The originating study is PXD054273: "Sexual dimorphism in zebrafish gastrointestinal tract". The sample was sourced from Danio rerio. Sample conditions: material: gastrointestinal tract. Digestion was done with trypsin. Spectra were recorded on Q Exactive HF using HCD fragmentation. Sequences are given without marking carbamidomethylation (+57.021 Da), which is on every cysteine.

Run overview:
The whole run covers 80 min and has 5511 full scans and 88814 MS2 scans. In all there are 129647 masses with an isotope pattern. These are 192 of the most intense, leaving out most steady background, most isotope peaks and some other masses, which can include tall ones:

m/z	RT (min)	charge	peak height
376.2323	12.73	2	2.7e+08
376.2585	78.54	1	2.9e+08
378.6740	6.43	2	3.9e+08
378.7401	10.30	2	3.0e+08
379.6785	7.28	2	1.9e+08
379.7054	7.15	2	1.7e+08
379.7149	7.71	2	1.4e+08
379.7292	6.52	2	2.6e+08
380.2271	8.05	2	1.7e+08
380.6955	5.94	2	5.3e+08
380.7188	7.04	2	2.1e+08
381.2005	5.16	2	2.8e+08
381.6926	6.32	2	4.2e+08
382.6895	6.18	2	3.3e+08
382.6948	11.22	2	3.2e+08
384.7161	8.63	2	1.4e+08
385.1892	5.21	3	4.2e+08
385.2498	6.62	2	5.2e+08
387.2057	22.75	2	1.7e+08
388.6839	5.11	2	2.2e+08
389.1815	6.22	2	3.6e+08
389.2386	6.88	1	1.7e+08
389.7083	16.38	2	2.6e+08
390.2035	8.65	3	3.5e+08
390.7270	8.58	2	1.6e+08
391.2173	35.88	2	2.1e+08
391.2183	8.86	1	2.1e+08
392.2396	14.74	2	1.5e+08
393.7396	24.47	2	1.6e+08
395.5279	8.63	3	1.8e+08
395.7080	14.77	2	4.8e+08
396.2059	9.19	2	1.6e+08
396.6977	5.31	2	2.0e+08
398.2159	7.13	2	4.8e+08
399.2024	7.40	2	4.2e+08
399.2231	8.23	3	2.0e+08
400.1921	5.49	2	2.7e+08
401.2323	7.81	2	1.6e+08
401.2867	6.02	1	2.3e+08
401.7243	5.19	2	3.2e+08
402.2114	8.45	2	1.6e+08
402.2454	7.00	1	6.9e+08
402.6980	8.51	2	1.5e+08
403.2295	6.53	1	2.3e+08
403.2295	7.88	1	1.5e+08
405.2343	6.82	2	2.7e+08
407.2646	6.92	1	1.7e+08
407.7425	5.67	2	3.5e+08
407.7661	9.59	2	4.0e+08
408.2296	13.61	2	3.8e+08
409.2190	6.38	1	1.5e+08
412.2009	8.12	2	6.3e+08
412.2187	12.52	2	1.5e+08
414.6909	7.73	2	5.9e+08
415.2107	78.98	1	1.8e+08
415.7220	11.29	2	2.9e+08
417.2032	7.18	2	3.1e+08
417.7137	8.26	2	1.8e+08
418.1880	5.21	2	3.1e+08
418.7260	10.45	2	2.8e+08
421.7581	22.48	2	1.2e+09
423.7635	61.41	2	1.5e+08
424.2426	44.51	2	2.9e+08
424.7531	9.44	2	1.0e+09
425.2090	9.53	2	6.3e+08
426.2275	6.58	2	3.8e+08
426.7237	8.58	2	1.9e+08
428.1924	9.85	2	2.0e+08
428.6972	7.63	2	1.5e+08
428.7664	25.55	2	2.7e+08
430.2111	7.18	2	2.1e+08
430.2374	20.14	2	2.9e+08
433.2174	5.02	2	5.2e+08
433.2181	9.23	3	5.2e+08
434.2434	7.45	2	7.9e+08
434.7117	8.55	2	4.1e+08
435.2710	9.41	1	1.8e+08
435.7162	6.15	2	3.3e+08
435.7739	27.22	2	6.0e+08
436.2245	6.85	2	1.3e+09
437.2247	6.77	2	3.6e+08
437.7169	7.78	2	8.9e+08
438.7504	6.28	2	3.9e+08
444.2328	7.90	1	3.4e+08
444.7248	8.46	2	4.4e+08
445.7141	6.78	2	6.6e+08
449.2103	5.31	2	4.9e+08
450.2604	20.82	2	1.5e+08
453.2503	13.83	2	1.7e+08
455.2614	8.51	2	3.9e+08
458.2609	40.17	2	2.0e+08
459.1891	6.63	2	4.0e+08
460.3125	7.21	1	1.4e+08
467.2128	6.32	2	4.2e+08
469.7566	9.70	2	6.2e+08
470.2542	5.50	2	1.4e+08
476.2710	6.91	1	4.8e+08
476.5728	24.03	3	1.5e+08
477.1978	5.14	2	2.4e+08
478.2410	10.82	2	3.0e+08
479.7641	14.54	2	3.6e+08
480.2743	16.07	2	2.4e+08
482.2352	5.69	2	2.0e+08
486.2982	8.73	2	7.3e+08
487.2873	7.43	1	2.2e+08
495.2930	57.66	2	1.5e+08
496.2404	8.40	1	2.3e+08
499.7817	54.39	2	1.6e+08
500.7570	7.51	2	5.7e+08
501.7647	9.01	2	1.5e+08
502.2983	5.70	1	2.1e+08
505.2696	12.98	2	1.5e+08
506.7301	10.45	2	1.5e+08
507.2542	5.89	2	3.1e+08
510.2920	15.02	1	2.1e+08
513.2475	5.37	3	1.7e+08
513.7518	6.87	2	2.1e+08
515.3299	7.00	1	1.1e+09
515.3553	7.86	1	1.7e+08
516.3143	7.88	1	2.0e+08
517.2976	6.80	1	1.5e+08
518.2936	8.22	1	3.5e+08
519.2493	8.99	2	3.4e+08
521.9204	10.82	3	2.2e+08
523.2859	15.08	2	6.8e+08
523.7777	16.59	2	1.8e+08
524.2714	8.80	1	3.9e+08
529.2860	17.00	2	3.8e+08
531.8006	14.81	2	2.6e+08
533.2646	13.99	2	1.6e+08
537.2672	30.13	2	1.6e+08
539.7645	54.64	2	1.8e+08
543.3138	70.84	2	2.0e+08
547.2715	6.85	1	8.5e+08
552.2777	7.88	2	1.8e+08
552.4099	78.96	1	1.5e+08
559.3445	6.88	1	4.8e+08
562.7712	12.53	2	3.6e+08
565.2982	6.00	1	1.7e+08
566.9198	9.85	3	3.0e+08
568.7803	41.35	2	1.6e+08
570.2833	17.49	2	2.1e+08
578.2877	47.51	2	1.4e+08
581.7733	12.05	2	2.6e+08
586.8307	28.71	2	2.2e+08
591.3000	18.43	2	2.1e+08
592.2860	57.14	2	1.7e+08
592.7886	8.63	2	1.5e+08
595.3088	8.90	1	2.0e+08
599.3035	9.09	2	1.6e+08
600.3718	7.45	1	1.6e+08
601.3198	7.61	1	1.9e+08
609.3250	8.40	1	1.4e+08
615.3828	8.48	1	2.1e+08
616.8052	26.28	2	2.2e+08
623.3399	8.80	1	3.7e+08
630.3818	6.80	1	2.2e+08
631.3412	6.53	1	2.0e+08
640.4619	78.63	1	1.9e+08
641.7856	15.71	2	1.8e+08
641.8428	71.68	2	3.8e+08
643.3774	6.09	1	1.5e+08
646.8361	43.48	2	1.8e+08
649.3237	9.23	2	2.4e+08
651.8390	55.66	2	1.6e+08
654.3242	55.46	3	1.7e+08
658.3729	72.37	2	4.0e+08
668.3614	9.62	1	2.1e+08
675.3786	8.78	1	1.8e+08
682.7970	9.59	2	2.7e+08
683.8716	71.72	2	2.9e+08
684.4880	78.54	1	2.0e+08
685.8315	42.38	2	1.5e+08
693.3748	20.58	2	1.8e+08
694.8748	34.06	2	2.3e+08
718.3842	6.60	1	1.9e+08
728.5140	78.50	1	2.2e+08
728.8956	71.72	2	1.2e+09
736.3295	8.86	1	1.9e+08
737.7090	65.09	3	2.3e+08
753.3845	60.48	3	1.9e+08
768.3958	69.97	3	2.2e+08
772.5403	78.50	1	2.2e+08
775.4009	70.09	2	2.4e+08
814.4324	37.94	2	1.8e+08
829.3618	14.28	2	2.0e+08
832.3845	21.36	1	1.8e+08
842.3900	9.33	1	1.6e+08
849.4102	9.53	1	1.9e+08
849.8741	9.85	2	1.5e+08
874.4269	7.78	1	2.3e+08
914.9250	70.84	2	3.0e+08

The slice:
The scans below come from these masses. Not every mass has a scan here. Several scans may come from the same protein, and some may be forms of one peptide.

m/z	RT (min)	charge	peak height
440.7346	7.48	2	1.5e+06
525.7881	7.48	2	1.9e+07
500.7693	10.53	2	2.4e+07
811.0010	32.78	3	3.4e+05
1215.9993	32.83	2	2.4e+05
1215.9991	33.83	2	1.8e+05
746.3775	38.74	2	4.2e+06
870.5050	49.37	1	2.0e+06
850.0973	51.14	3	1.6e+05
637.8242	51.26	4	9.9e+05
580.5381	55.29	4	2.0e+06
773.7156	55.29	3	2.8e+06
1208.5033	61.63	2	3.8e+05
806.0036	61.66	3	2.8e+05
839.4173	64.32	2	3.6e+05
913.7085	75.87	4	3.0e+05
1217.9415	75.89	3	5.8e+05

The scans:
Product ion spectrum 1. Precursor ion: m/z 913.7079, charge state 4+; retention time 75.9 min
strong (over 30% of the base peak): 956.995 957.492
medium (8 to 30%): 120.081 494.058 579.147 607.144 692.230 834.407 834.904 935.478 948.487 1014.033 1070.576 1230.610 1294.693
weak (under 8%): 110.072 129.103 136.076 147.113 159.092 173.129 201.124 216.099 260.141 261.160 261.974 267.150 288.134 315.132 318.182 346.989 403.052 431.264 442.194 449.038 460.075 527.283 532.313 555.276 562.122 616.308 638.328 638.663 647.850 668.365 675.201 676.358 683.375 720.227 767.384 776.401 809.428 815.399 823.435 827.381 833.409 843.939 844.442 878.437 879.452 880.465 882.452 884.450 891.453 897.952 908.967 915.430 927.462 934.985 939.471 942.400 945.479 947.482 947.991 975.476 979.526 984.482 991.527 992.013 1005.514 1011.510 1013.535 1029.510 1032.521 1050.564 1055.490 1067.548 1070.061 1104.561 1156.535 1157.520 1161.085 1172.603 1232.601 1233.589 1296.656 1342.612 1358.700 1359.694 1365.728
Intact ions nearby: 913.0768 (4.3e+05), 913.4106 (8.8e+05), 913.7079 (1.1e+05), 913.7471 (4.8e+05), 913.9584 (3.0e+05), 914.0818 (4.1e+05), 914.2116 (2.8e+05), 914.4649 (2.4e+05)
Labelled peaks: {"H immonium": 110.07, "F immonium": 120.08, "y1-H2O": 129.10, "y1": 147.11, "W immonium": 159.09, "a2": 260.14, "b2": 288.13, "y5": 532.31, "y13++": 647.85, "y14++": 683.38, "y15++": 776.40, "y8": 823.44, "y9": 880.47, "y17++": 897.95, "b8-H2O": 927.46, "b8": 945.48, "y18++": 947.48, "y18++ iso1": 947.99, "y18++ iso2": 948.49, "y10": 979.53, "y19++": 1011.51, "y11": 1050.56, "y21++": 1104.56, "y22++": 1161.09, "b11": 1232.60, "y13": 1294.69, "y14": 1365.73}
Rank 1: TWSQTIDLTADVIGEQVNEWAPFAVGPGHGVQTK (99%)
From: Sialidase 3 (Membrane sialidase), tandem duplicate 3 isoform X1 (neu3.3, A0AC58I963)

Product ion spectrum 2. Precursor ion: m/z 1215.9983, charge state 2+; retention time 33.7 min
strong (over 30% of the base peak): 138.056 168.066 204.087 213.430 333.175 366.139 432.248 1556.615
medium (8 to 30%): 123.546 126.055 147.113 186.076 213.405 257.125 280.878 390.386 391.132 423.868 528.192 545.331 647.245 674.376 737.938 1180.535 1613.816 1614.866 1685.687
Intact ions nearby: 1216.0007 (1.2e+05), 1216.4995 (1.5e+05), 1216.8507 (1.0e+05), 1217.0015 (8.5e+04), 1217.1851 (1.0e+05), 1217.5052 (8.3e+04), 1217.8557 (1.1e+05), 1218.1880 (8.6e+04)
Labelled peaks: {"y1": 147.11, "b3": 257.13, "y3": 333.18, "QM(ox)D internal": 391.13, "y4": 432.25, "y5": 545.33, "b6": 647.25, "y6": 674.38, "y10": 1180.54, "y14": 1685.69}
Rank 1: AGQQM(ox)DVESCECQM(ox)AEIVGEK (99%)
From: Sialidase 3 (Membrane sialidase), tandem duplicate 3 isoform X1 (neu3.3, A0AC58I963)

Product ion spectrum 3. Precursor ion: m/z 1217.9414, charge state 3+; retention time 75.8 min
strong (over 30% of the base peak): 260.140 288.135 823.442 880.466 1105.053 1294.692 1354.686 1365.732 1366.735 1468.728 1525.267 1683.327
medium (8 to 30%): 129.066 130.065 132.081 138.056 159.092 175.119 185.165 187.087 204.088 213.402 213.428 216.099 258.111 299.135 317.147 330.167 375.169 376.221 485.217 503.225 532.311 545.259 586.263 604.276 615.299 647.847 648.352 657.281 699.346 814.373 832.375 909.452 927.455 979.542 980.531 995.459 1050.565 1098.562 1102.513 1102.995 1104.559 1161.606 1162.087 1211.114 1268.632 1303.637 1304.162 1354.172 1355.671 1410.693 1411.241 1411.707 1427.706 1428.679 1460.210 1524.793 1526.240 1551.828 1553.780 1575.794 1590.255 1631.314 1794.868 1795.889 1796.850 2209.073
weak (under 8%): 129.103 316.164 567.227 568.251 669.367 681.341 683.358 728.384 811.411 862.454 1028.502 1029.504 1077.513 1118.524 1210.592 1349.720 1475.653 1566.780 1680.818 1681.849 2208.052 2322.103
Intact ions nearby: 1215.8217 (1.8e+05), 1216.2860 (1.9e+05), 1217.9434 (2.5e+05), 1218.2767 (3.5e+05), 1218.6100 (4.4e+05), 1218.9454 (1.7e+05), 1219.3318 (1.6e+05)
The same neutral mass as scan 1, at another charge and at about the same time. The peaks in common include that scan's y9, y10, y11, y13, y13++, y14, y14++ and y21++.
Labelled peaks: {"y1-H2O": 129.10, "W immonium": 159.09, "SQ internal": 216.10, "EQ internal": 258.11, "a2": 260.14, "b2": 288.14, "SQT-H2O internal": 299.14, "APF internal": 316.16, "SQT internal": 317.15, "TID internal": 330.17, "b3": 375.17, "y3": 376.22, "b4-H2O": 485.22, "b4": 503.23, "y5": 532.31, "b5-H2O": 586.26, "b5": 604.28, "y13++": 647.85, "y13++ iso1": 648.35, "y6": 669.37, "y14++": 683.36, "b6-H2O": 699.35, "b7-H2O": 814.37, "y8": 823.44, "b7": 832.38, "y9-H2O": 862.45, "y9": 880.47, "b8-H2O": 927.46, "y10": 979.54, "b9-H2O": 1028.50, "b9-NH3": 1029.50, "y11": 1050.57, "y21++": 1104.56, "y21++ iso1": 1105.05, "y13": 1294.69, "y25++": 1303.64, "y26++": 1354.17, "y14": 1365.73, "y14 iso1": 1366.74, "y27++": 1410.69, "b13-NH3": 1427.71, "y29++": 1524.79, "y15": 1551.83, "y30-NH3++": 1566.78, "y16": 1680.82, "y17": 1794.87, "y21": 2208.05}
Rank 1: TWSQTIDLTADVIGEQVNEWAPFAVGPGHGVQTK (99%)
From: Sialidase 3 (Membrane sialidase), tandem duplicate 3 isoform X1 (neu3.3, A0AC58I963)

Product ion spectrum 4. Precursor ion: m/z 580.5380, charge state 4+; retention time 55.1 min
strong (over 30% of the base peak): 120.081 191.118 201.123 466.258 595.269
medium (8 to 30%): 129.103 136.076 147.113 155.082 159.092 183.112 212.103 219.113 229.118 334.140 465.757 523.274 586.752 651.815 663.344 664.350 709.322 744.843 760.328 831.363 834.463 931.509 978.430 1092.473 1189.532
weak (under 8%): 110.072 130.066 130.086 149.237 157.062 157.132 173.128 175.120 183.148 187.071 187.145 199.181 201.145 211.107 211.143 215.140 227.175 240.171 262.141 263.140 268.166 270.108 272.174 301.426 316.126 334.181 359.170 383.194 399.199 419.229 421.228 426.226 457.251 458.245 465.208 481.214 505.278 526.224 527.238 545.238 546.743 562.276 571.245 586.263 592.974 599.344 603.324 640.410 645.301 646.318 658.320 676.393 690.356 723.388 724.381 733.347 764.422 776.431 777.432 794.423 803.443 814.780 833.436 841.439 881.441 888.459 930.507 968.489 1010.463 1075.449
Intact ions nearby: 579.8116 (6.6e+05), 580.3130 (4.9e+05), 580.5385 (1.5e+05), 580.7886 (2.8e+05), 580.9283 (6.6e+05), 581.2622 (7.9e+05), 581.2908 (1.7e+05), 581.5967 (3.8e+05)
Labelled peaks: {"H immonium": 110.07, "W immonium": 159.09, "y1": 175.12, "a2": 201.12, "b2-H2O": 211.11, "b2": 229.12, "y4++": 262.14, "y3": 426.23, "y4": 523.27, "b4-H2O": 526.22, "y6": 723.39, "y7-H2O": 776.43, "y7": 794.42, "y16++": 888.46, "y9": 968.49}
Rank 1: EVEWICGHQVLSSASLPNHR (90%)
From: Sialidase 3 (Membrane sialidase), tandem duplicate 3 isoform X1 (neu3.3, A0AC58I963)

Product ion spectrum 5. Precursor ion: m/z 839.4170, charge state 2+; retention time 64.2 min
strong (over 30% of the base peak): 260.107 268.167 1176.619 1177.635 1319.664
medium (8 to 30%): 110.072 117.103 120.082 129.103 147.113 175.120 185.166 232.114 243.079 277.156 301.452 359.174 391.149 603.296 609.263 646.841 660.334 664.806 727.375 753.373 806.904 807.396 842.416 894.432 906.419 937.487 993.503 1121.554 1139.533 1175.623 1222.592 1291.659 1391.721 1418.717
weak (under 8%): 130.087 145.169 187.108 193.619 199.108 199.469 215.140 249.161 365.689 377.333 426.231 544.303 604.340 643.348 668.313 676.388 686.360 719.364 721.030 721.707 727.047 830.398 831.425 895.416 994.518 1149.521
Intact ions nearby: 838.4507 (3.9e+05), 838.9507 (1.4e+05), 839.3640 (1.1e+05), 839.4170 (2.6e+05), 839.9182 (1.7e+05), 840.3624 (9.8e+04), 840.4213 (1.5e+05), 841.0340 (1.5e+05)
Labelled peaks: {"F immonium": 120.08, "y1": 175.12, "a2": 232.11, "b2": 260.11, "b3": 359.17, "y10-NH3++": 603.30, "y11++": 660.33, "b6-NH3": 668.31, "y6": 807.40, "parent-H2O++": 830.40, "y7": 894.43, "y8": 993.50, "y9": 1121.55, "y10": 1222.59, "y11": 1319.66, "y12": 1418.72}
Rank 1: VCVPTQVSEFDQIR (99%)
From: Sialidase 3 (Membrane sialidase), tandem duplicate 3 isoform X1 (neu3.3, A0AC58I963)

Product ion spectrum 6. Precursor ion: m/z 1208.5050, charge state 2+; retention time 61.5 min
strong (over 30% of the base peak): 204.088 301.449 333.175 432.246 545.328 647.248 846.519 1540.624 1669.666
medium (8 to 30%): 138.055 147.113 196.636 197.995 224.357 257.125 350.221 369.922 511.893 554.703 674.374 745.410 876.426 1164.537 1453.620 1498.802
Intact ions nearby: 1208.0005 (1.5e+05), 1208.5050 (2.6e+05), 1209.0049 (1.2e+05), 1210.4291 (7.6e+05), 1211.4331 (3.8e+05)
Labelled peaks: {"y1": 147.11, "b3": 257.13, "y3": 333.18, "y4": 432.25, "y5": 545.33, "b6": 647.25, "y6": 674.37, "y7": 745.41, "y10": 1164.54, "y12": 1453.62, "y13": 1540.62, "y14": 1669.67}
Rank 1: AGQQM(ox)DVESCECQMAEIVGEK selected as M+1 (99%)
From: Sialidase 3 (Membrane sialidase), tandem duplicate 3 isoform X1 (neu3.3, A0AC58I963)

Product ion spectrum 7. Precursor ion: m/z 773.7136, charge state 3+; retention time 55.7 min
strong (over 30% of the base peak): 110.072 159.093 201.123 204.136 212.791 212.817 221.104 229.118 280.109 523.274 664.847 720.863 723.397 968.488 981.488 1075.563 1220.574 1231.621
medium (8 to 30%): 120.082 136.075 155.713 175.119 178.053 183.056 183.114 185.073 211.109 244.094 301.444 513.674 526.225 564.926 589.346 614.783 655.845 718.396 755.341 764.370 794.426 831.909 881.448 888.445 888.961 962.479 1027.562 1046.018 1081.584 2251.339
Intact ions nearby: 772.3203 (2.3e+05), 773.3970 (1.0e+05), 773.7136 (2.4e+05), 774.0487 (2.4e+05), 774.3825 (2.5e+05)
Same neutral mass as scan 4, at another charge. Recurring here: scan 4's b2, y1, y4, y6, y7, y9 and y16++.
Labelled peaks: {"H immonium": 110.07, "W immonium": 159.09, "y1": 175.12, "a2": 201.12, "b2-H2O": 211.11, "b2": 229.12, "y4": 523.27, "b4-H2O": 526.23, "y6": 723.40, "y7": 794.43, "y15++": 831.91, "y8": 881.45, "y16++": 888.45, "y9": 968.49, "y17++": 981.49, "y18++": 1046.02, "y10": 1081.58, "b10-H2O": 1220.57}
Rank 1: EVEWICGHQVLSSASLPNHR (99%)
From: Sialidase 3 (Membrane sialidase), tandem duplicate 3 isoform X1 (neu3.3, A0AC58I963)

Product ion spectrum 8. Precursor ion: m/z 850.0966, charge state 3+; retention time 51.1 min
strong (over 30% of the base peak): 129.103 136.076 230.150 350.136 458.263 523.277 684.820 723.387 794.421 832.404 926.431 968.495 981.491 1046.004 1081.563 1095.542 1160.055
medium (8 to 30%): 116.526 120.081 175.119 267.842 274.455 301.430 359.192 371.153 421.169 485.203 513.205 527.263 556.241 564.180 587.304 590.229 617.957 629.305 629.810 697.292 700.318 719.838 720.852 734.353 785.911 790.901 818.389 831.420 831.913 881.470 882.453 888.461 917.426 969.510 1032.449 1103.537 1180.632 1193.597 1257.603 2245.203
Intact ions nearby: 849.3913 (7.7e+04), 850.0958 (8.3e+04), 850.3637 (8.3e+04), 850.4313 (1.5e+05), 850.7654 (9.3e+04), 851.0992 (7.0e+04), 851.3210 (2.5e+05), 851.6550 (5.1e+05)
Against scan 4, this peptide measures about 229.15 Da heavier. Recurring here: that scan's y1, y4, y6, y7, y9 and y16++. Moved by the same mass: that scan's b2 to 458.26 (b4 here).
Labelled peaks: {"y1": 175.12, "b2": 230.15, "b3": 359.19, "b4": 458.26, "y4": 523.28, "b5": 587.30, "b11++": 684.82, "y6": 723.39, "b12++": 734.35, "b13++": 790.90, "y7": 794.42, "y15++": 831.91, "y8": 881.47, "y16++": 888.46, "y9": 968.50, "y17++": 981.49, "y18++": 1046.00, "y10": 1081.56, "y19++": 1095.54, "b9": 1103.54, "y20++": 1160.06, "y11": 1180.63}
Rank 1: TKEVEWICGHQVLSSASLPNHR (99%)
From: Sialidase 3 (Membrane sialidase), tandem duplicate 3 isoform X1 (neu3.3, A0AC58I963)

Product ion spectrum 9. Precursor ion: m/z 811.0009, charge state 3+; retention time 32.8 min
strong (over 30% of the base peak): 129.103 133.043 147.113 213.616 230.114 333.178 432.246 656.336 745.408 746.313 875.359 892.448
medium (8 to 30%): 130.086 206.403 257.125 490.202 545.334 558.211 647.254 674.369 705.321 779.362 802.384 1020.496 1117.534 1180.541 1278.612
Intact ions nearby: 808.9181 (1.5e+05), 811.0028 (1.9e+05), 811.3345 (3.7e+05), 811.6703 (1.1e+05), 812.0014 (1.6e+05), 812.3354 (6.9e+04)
The same neutral mass as scan 2, in a different charge state. The peaks in common include scan 2's b3, b6, y1, y3, y4, y5, y6 and y10.
Labelled peaks: {"y1-H2O": 129.10, "y1-NH3": 130.09, "C(cam) immonium": 133.04, "y1": 147.11, "b3": 257.13, "y3": 333.18, "y4": 432.25, "QM(ox)DV internal": 490.20, "y5": 545.33, "b6": 647.25, "y6": 674.37, "y7": 745.41, "b7": 746.31, "b8": 875.36, "y8": 892.45, "y9": 1020.50, "y10": 1180.54}
Rank 1: AGQQM(ox)DVESCECQM(ox)AEIVGEK (99%)
From: Sialidase 3 (Membrane sialidase), tandem duplicate 3 isoform X1 (neu3.3, A0AC58I963)

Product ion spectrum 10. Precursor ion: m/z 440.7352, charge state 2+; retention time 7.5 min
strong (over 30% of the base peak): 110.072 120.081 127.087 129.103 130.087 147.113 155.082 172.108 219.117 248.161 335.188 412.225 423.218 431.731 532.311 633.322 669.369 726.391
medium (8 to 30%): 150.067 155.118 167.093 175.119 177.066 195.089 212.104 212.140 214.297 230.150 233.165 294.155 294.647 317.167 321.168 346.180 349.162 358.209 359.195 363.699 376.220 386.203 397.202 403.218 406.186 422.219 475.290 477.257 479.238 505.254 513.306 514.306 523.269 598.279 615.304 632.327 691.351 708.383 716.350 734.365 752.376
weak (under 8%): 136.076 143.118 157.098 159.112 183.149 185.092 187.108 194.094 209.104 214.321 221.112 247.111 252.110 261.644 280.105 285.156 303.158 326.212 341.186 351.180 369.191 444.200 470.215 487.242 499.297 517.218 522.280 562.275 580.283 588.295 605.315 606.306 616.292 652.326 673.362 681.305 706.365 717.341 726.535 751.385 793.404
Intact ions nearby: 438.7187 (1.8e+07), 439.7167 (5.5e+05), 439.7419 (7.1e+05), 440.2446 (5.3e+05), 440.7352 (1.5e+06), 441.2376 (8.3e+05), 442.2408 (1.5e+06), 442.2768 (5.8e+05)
Relative to scan 3, this peptide measures about 2771.35 Da lighter. Recurring here: that scan's y3, y5 and y6.
Labelled peaks: {"H immonium": 110.07, "a2": 127.09, "y1-H2O": 129.10, "y1-NH3": 130.09, "y1": 147.11, "b2": 155.08, "GV internal": 157.10, "GH-CO internal": 167.09, "b3-H2O": 194.09, "GH internal": 195.09, "b3": 212.10, "y2-H2O": 230.15, "y2": 248.16, "GHG internal": 252.11, "GVQ internal": 285.16, "HGV internal": 294.16, "a4": 321.17, "y6++": 335.19, "b4": 349.16, "GHGV internal": 351.18, "y3-H2O": 358.21, "y3-NH3": 359.20, "y7++": 363.70, "y3": 376.22, "GVQT internal": 386.20, "y8-H2O++": 403.22, "b5": 406.19, "y8++": 412.23, "HGVQ internal": 422.22, "parent-H2O++": 431.73, "y4": 475.29, "a6": 477.26, "b6-H2O": 487.24, "b6": 505.25, "y5": 532.31, "b7-H2O": 615.30, "y6": 669.37, "a8": 706.37, "y7-H2O": 708.38, "b8-H2O": 716.35, "y7": 726.39, "b8": 734.37}
Rank 1: GPGHGVQTK (99%)
From: Sialidase 3 (Membrane sialidase), tandem duplicate 3 isoform X1 (neu3.3, A0AC58I963)

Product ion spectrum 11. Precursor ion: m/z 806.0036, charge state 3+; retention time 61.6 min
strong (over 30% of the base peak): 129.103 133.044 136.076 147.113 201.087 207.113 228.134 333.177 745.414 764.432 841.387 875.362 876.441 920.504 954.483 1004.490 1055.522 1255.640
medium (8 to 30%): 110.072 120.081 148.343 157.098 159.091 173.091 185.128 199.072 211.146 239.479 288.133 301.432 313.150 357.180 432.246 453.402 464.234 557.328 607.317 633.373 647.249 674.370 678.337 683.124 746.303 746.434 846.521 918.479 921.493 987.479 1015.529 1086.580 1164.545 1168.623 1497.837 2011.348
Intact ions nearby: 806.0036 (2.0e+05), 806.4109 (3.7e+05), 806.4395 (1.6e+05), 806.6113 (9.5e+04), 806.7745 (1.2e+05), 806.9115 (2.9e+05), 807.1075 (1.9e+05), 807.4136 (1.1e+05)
Labelled peaks: {"y1-H2O": 129.10, "C(cam) immonium": 133.04, "y1": 147.11, "y3": 333.18, "y4": 432.25, "b6": 647.25, "y6": 674.37, "y7": 745.41, "b7": 746.30, "b8": 875.36, "y8": 876.44, "y9-NH3": 987.48, "y9": 1004.49, "y10": 1164.55}
Rank 1: AGQQM(ox)DVESCECQMAEIVGEK selected as M+1 (99%)
From: Sialidase 3 (Membrane sialidase), tandem duplicate 3 isoform X1 (neu3.3, A0AC58I963)

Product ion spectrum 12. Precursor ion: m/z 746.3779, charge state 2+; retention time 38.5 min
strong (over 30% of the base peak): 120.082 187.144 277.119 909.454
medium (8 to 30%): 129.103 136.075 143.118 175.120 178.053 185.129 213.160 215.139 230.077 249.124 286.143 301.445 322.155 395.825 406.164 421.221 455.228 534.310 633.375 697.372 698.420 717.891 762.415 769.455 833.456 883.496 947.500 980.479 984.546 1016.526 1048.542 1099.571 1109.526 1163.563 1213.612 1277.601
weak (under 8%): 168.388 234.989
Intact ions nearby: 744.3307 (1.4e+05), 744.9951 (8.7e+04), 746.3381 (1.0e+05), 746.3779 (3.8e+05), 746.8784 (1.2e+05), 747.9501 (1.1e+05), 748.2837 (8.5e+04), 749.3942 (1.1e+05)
Labelled peaks: {"y1": 175.12, "a2": 187.14, "VL internal": 213.16, "b2": 215.14, "ND internal": 230.08, "y2": 322.16, "y3": 421.22, "y4": 534.31, "y5": 633.38, "y6-CH4SO": 698.42, "y6": 762.42, "y7-CH4SO": 769.46, "y7": 833.46, "y8-CH4SO": 883.50, "y8": 947.50, "y9-CH4SO": 984.55, "y9": 1048.54, "y10-CH4SO": 1099.57, "y10": 1163.56, "y11-CH4SO": 1213.61, "y11": 1277.60}
Rank 1: TLNDTNAEVLVM(ox)R (99%)
From: Sialidase 3 (Membrane sialidase), tandem duplicate 3 isoform X1 (neu3.3, A0AC58I963)

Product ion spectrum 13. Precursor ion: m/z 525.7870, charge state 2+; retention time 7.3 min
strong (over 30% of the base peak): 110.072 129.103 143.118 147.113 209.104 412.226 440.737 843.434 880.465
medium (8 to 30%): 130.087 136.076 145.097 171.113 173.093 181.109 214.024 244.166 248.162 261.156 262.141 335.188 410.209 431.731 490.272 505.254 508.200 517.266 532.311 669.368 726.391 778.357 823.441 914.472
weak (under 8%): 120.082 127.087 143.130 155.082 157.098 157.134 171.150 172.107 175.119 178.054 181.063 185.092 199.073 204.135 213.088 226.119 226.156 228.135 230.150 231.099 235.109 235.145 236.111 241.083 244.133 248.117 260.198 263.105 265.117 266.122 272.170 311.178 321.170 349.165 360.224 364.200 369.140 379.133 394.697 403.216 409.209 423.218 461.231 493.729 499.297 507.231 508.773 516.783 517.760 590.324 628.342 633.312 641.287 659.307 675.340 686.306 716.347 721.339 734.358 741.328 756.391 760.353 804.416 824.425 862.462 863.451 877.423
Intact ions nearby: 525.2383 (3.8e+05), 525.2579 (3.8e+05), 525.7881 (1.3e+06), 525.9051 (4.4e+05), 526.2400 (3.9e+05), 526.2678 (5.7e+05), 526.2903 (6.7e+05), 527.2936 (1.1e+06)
Compared with scan 10, the neutral mass is about 170.10 Da heavier. The two peak together, so the shorter may have broken off the longer in the ion source. Recurring here: that scan's y1, y2, y5, y6, y6++, y7 and y8++.
Labelled peaks: {"H immonium": 110.07, "GP-CO internal": 127.09, "y1-H2O": 129.10, "y1-NH3": 130.09, "a2": 143.12, "y1": 147.11, "GP internal": 155.08, "VG internal": 157.10, "b2": 171.11, "b3": 228.14, "y2-H2O": 230.15, "y2": 248.16, "y6++": 335.19, "GPGH internal": 349.17, "b5-H2O": 364.20, "y8-H2O++": 403.22, "y8++": 412.23, "y9-H2O++": 431.73, "y9++": 440.74, "y10++": 490.27, "parent-H2O++": 516.78, "y5": 532.31, "y6": 669.37, "y7": 726.39, "y8": 823.44, "y9-H2O": 862.46, "y9": 880.47}
Rank 1: AVGPGHGVQTK (99%)
From: Sialidase 3 (Membrane sialidase), tandem duplicate 3 isoform X1 (neu3.3, A0AC58I963)

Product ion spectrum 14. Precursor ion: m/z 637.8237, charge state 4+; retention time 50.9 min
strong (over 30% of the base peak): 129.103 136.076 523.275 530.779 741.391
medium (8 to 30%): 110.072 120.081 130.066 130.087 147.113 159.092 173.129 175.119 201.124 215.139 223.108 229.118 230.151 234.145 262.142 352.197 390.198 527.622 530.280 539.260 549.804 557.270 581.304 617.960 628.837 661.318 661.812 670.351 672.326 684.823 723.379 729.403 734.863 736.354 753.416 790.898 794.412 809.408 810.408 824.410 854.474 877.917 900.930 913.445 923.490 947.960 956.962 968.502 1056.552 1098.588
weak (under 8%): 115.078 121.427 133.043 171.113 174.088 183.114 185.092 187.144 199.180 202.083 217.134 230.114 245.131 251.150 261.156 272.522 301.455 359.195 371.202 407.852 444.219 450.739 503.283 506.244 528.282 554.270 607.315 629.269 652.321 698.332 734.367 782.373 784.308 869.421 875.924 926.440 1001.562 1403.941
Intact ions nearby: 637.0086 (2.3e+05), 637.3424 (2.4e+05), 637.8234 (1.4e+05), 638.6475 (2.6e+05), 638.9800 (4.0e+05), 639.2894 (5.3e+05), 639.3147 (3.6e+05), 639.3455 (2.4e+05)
Same neutral mass as scan 8, at another charge and at about the same time. The peaks in common include that scan's b11++, b12++, b13++, y1, y4, y6, y7 and y9.
Labelled peaks: {"H immonium": 110.07, "C(cam) immonium": 133.04, "W immonium": 159.09, "y1": 175.12, "b2": 230.15, "y4++": 262.14, "b3": 359.20, "y4-NH3": 506.24, "y4": 523.28, "VEWI internal": 528.28, "b11++": 684.82, "y6": 723.38, "b12++": 734.37, "b12++ iso1": 734.86, "b13-NH3++": 782.37, "b13++": 790.90, "y7": 794.41, "b15-NH3++": 869.42, "b15++": 877.92, "b16++": 913.45, "b17-H2O++": 947.96, "b17++": 956.96, "y9": 968.50}
Rank 1: TKEVEWICGHQVLSSASLPNHR (90%)
From: Sialidase 3 (Membrane sialidase), tandem duplicate 3 isoform X1 (neu3.3, A0AC58I963)
Looks chimeric with: ISNQEEDPFIAIHADSK/3 at m/z 638.65, with y1 147.11, b2 201.12, y2 234.15, y5 557.27, y6 670.35, y7 741.39, y8 854.47

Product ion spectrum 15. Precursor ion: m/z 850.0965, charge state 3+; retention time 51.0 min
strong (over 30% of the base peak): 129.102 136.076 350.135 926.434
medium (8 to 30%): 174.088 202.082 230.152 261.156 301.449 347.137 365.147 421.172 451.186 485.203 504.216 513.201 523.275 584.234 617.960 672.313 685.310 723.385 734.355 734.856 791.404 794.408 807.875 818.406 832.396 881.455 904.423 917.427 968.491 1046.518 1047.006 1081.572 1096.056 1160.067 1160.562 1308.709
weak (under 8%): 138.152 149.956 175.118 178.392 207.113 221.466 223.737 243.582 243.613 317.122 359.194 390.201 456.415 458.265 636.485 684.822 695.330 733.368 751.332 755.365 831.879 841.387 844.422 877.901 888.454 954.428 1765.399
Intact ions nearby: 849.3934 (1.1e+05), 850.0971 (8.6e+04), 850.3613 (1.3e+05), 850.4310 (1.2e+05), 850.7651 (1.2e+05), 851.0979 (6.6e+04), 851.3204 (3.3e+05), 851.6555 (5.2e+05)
Same precursor as scan 8 and at about the same time. Shared peaks include scan 8's y1, y4, y6, y8, y9, y10, y16++ and y20++.
Labelled peaks: {"y1": 175.12, "b2": 230.15, "b3": 359.19, "b4": 458.27, "y4": 523.28, "b11++": 684.82, "y6": 723.39, "b12++": 734.36, "b12++ iso1": 734.86, "b6-H2O": 755.37, "parent-NH3+++": 844.42, "y8": 881.46, "y16++": 888.45, "y9": 968.49, "b8": 1046.52, "y10": 1081.57, "y20++": 1160.07, "y20++ iso1": 1160.56, "y12": 1308.71}
Rank 1: TKEVEWICGHQVLSSASLPNHR (99%)
From: Sialidase 3 (Membrane sialidase), tandem duplicate 3 isoform X1 (neu3.3, A0AC58I963)

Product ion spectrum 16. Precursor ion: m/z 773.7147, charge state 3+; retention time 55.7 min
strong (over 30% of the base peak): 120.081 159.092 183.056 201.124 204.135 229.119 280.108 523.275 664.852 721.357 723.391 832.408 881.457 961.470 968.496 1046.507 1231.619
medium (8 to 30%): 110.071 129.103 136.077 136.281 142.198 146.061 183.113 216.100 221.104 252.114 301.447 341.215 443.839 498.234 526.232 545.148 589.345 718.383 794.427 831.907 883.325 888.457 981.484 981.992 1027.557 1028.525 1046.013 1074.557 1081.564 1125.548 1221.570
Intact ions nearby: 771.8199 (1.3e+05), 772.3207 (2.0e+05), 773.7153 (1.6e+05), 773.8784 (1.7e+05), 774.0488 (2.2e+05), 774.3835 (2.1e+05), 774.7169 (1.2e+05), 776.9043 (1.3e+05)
The same neutral mass as scan 4, at another charge. Recurring here: scan 4's b2, y4, y6, y7, y9 and y16++.
Labelled peaks: {"H immonium": 110.07, "W immonium": 159.09, "a2": 201.12, "b2": 229.12, "y4": 523.28, "b4-H2O": 526.23, "y6": 723.39, "y7": 794.43, "y15++": 831.91, "y15++ iso1": 832.41, "y8": 881.46, "y16++": 888.46, "y9": 968.50, "y17++": 981.48, "y17++ iso1": 981.99, "y18++": 1046.01, "y18++ iso1": 1046.51, "y10": 1081.56}
Rank 1: EVEWICGHQVLSSASLPNHR (99%)
From: Sialidase 3 (Membrane sialidase), tandem duplicate 3 isoform X1 (neu3.3, A0AC58I963)

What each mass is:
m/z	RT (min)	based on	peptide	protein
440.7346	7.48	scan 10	GPGHGVQTK	neu3.3
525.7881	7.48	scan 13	AVGPGHGVQTK	neu3.3
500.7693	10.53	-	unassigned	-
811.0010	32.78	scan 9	AGQQM(ox)DVESCECQM(ox)AEIVGEK	neu3.3
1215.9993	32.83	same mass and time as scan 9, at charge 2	AGQQM(ox)DVESCECQM(ox)AEIVGEK	neu3.3
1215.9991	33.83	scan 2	AGQQM(ox)DVESCECQM(ox)AEIVGEK	neu3.3
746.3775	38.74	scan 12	TLNDTNAEVLVM(ox)R	neu3.3
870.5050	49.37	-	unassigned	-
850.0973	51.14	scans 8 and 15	TKEVEWICGHQVLSSASLPNHR	neu3.3
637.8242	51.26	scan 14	TKEVEWICGHQVLSSASLPNHR	neu3.3
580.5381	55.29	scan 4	EVEWICGHQVLSSASLPNHR	neu3.3
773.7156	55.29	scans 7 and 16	EVEWICGHQVLSSASLPNHR	neu3.3
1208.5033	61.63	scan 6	AGQQM(ox)DVESCECQMAEIVGEK selected as M+1	neu3.3
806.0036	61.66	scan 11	AGQQM(ox)DVESCECQMAEIVGEK selected as M+1	neu3.3
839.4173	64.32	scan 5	VCVPTQVSEFDQIR	neu3.3
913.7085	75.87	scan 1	TWSQTIDLTADVIGEQVNEWAPFAVGPGHGVQTK	neu3.3
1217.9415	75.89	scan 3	TWSQTIDLTADVIGEQVNEWAPFAVGPGHGVQTK	neu3.3

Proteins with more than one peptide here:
- Scans 1, 2, 3, 4, 5, 6, 7, 8, 9, 10, 11, 12, 13, 14, 15 and 16: 8 peptides of Sialidase 3 (Membrane sialidase), tandem duplicate 3 isoform X1 (neu3.3, A0AC58I963). These scans cover residues 64-76, 85-106, 126-139, 158-191 and 239-259 of its 402 residues.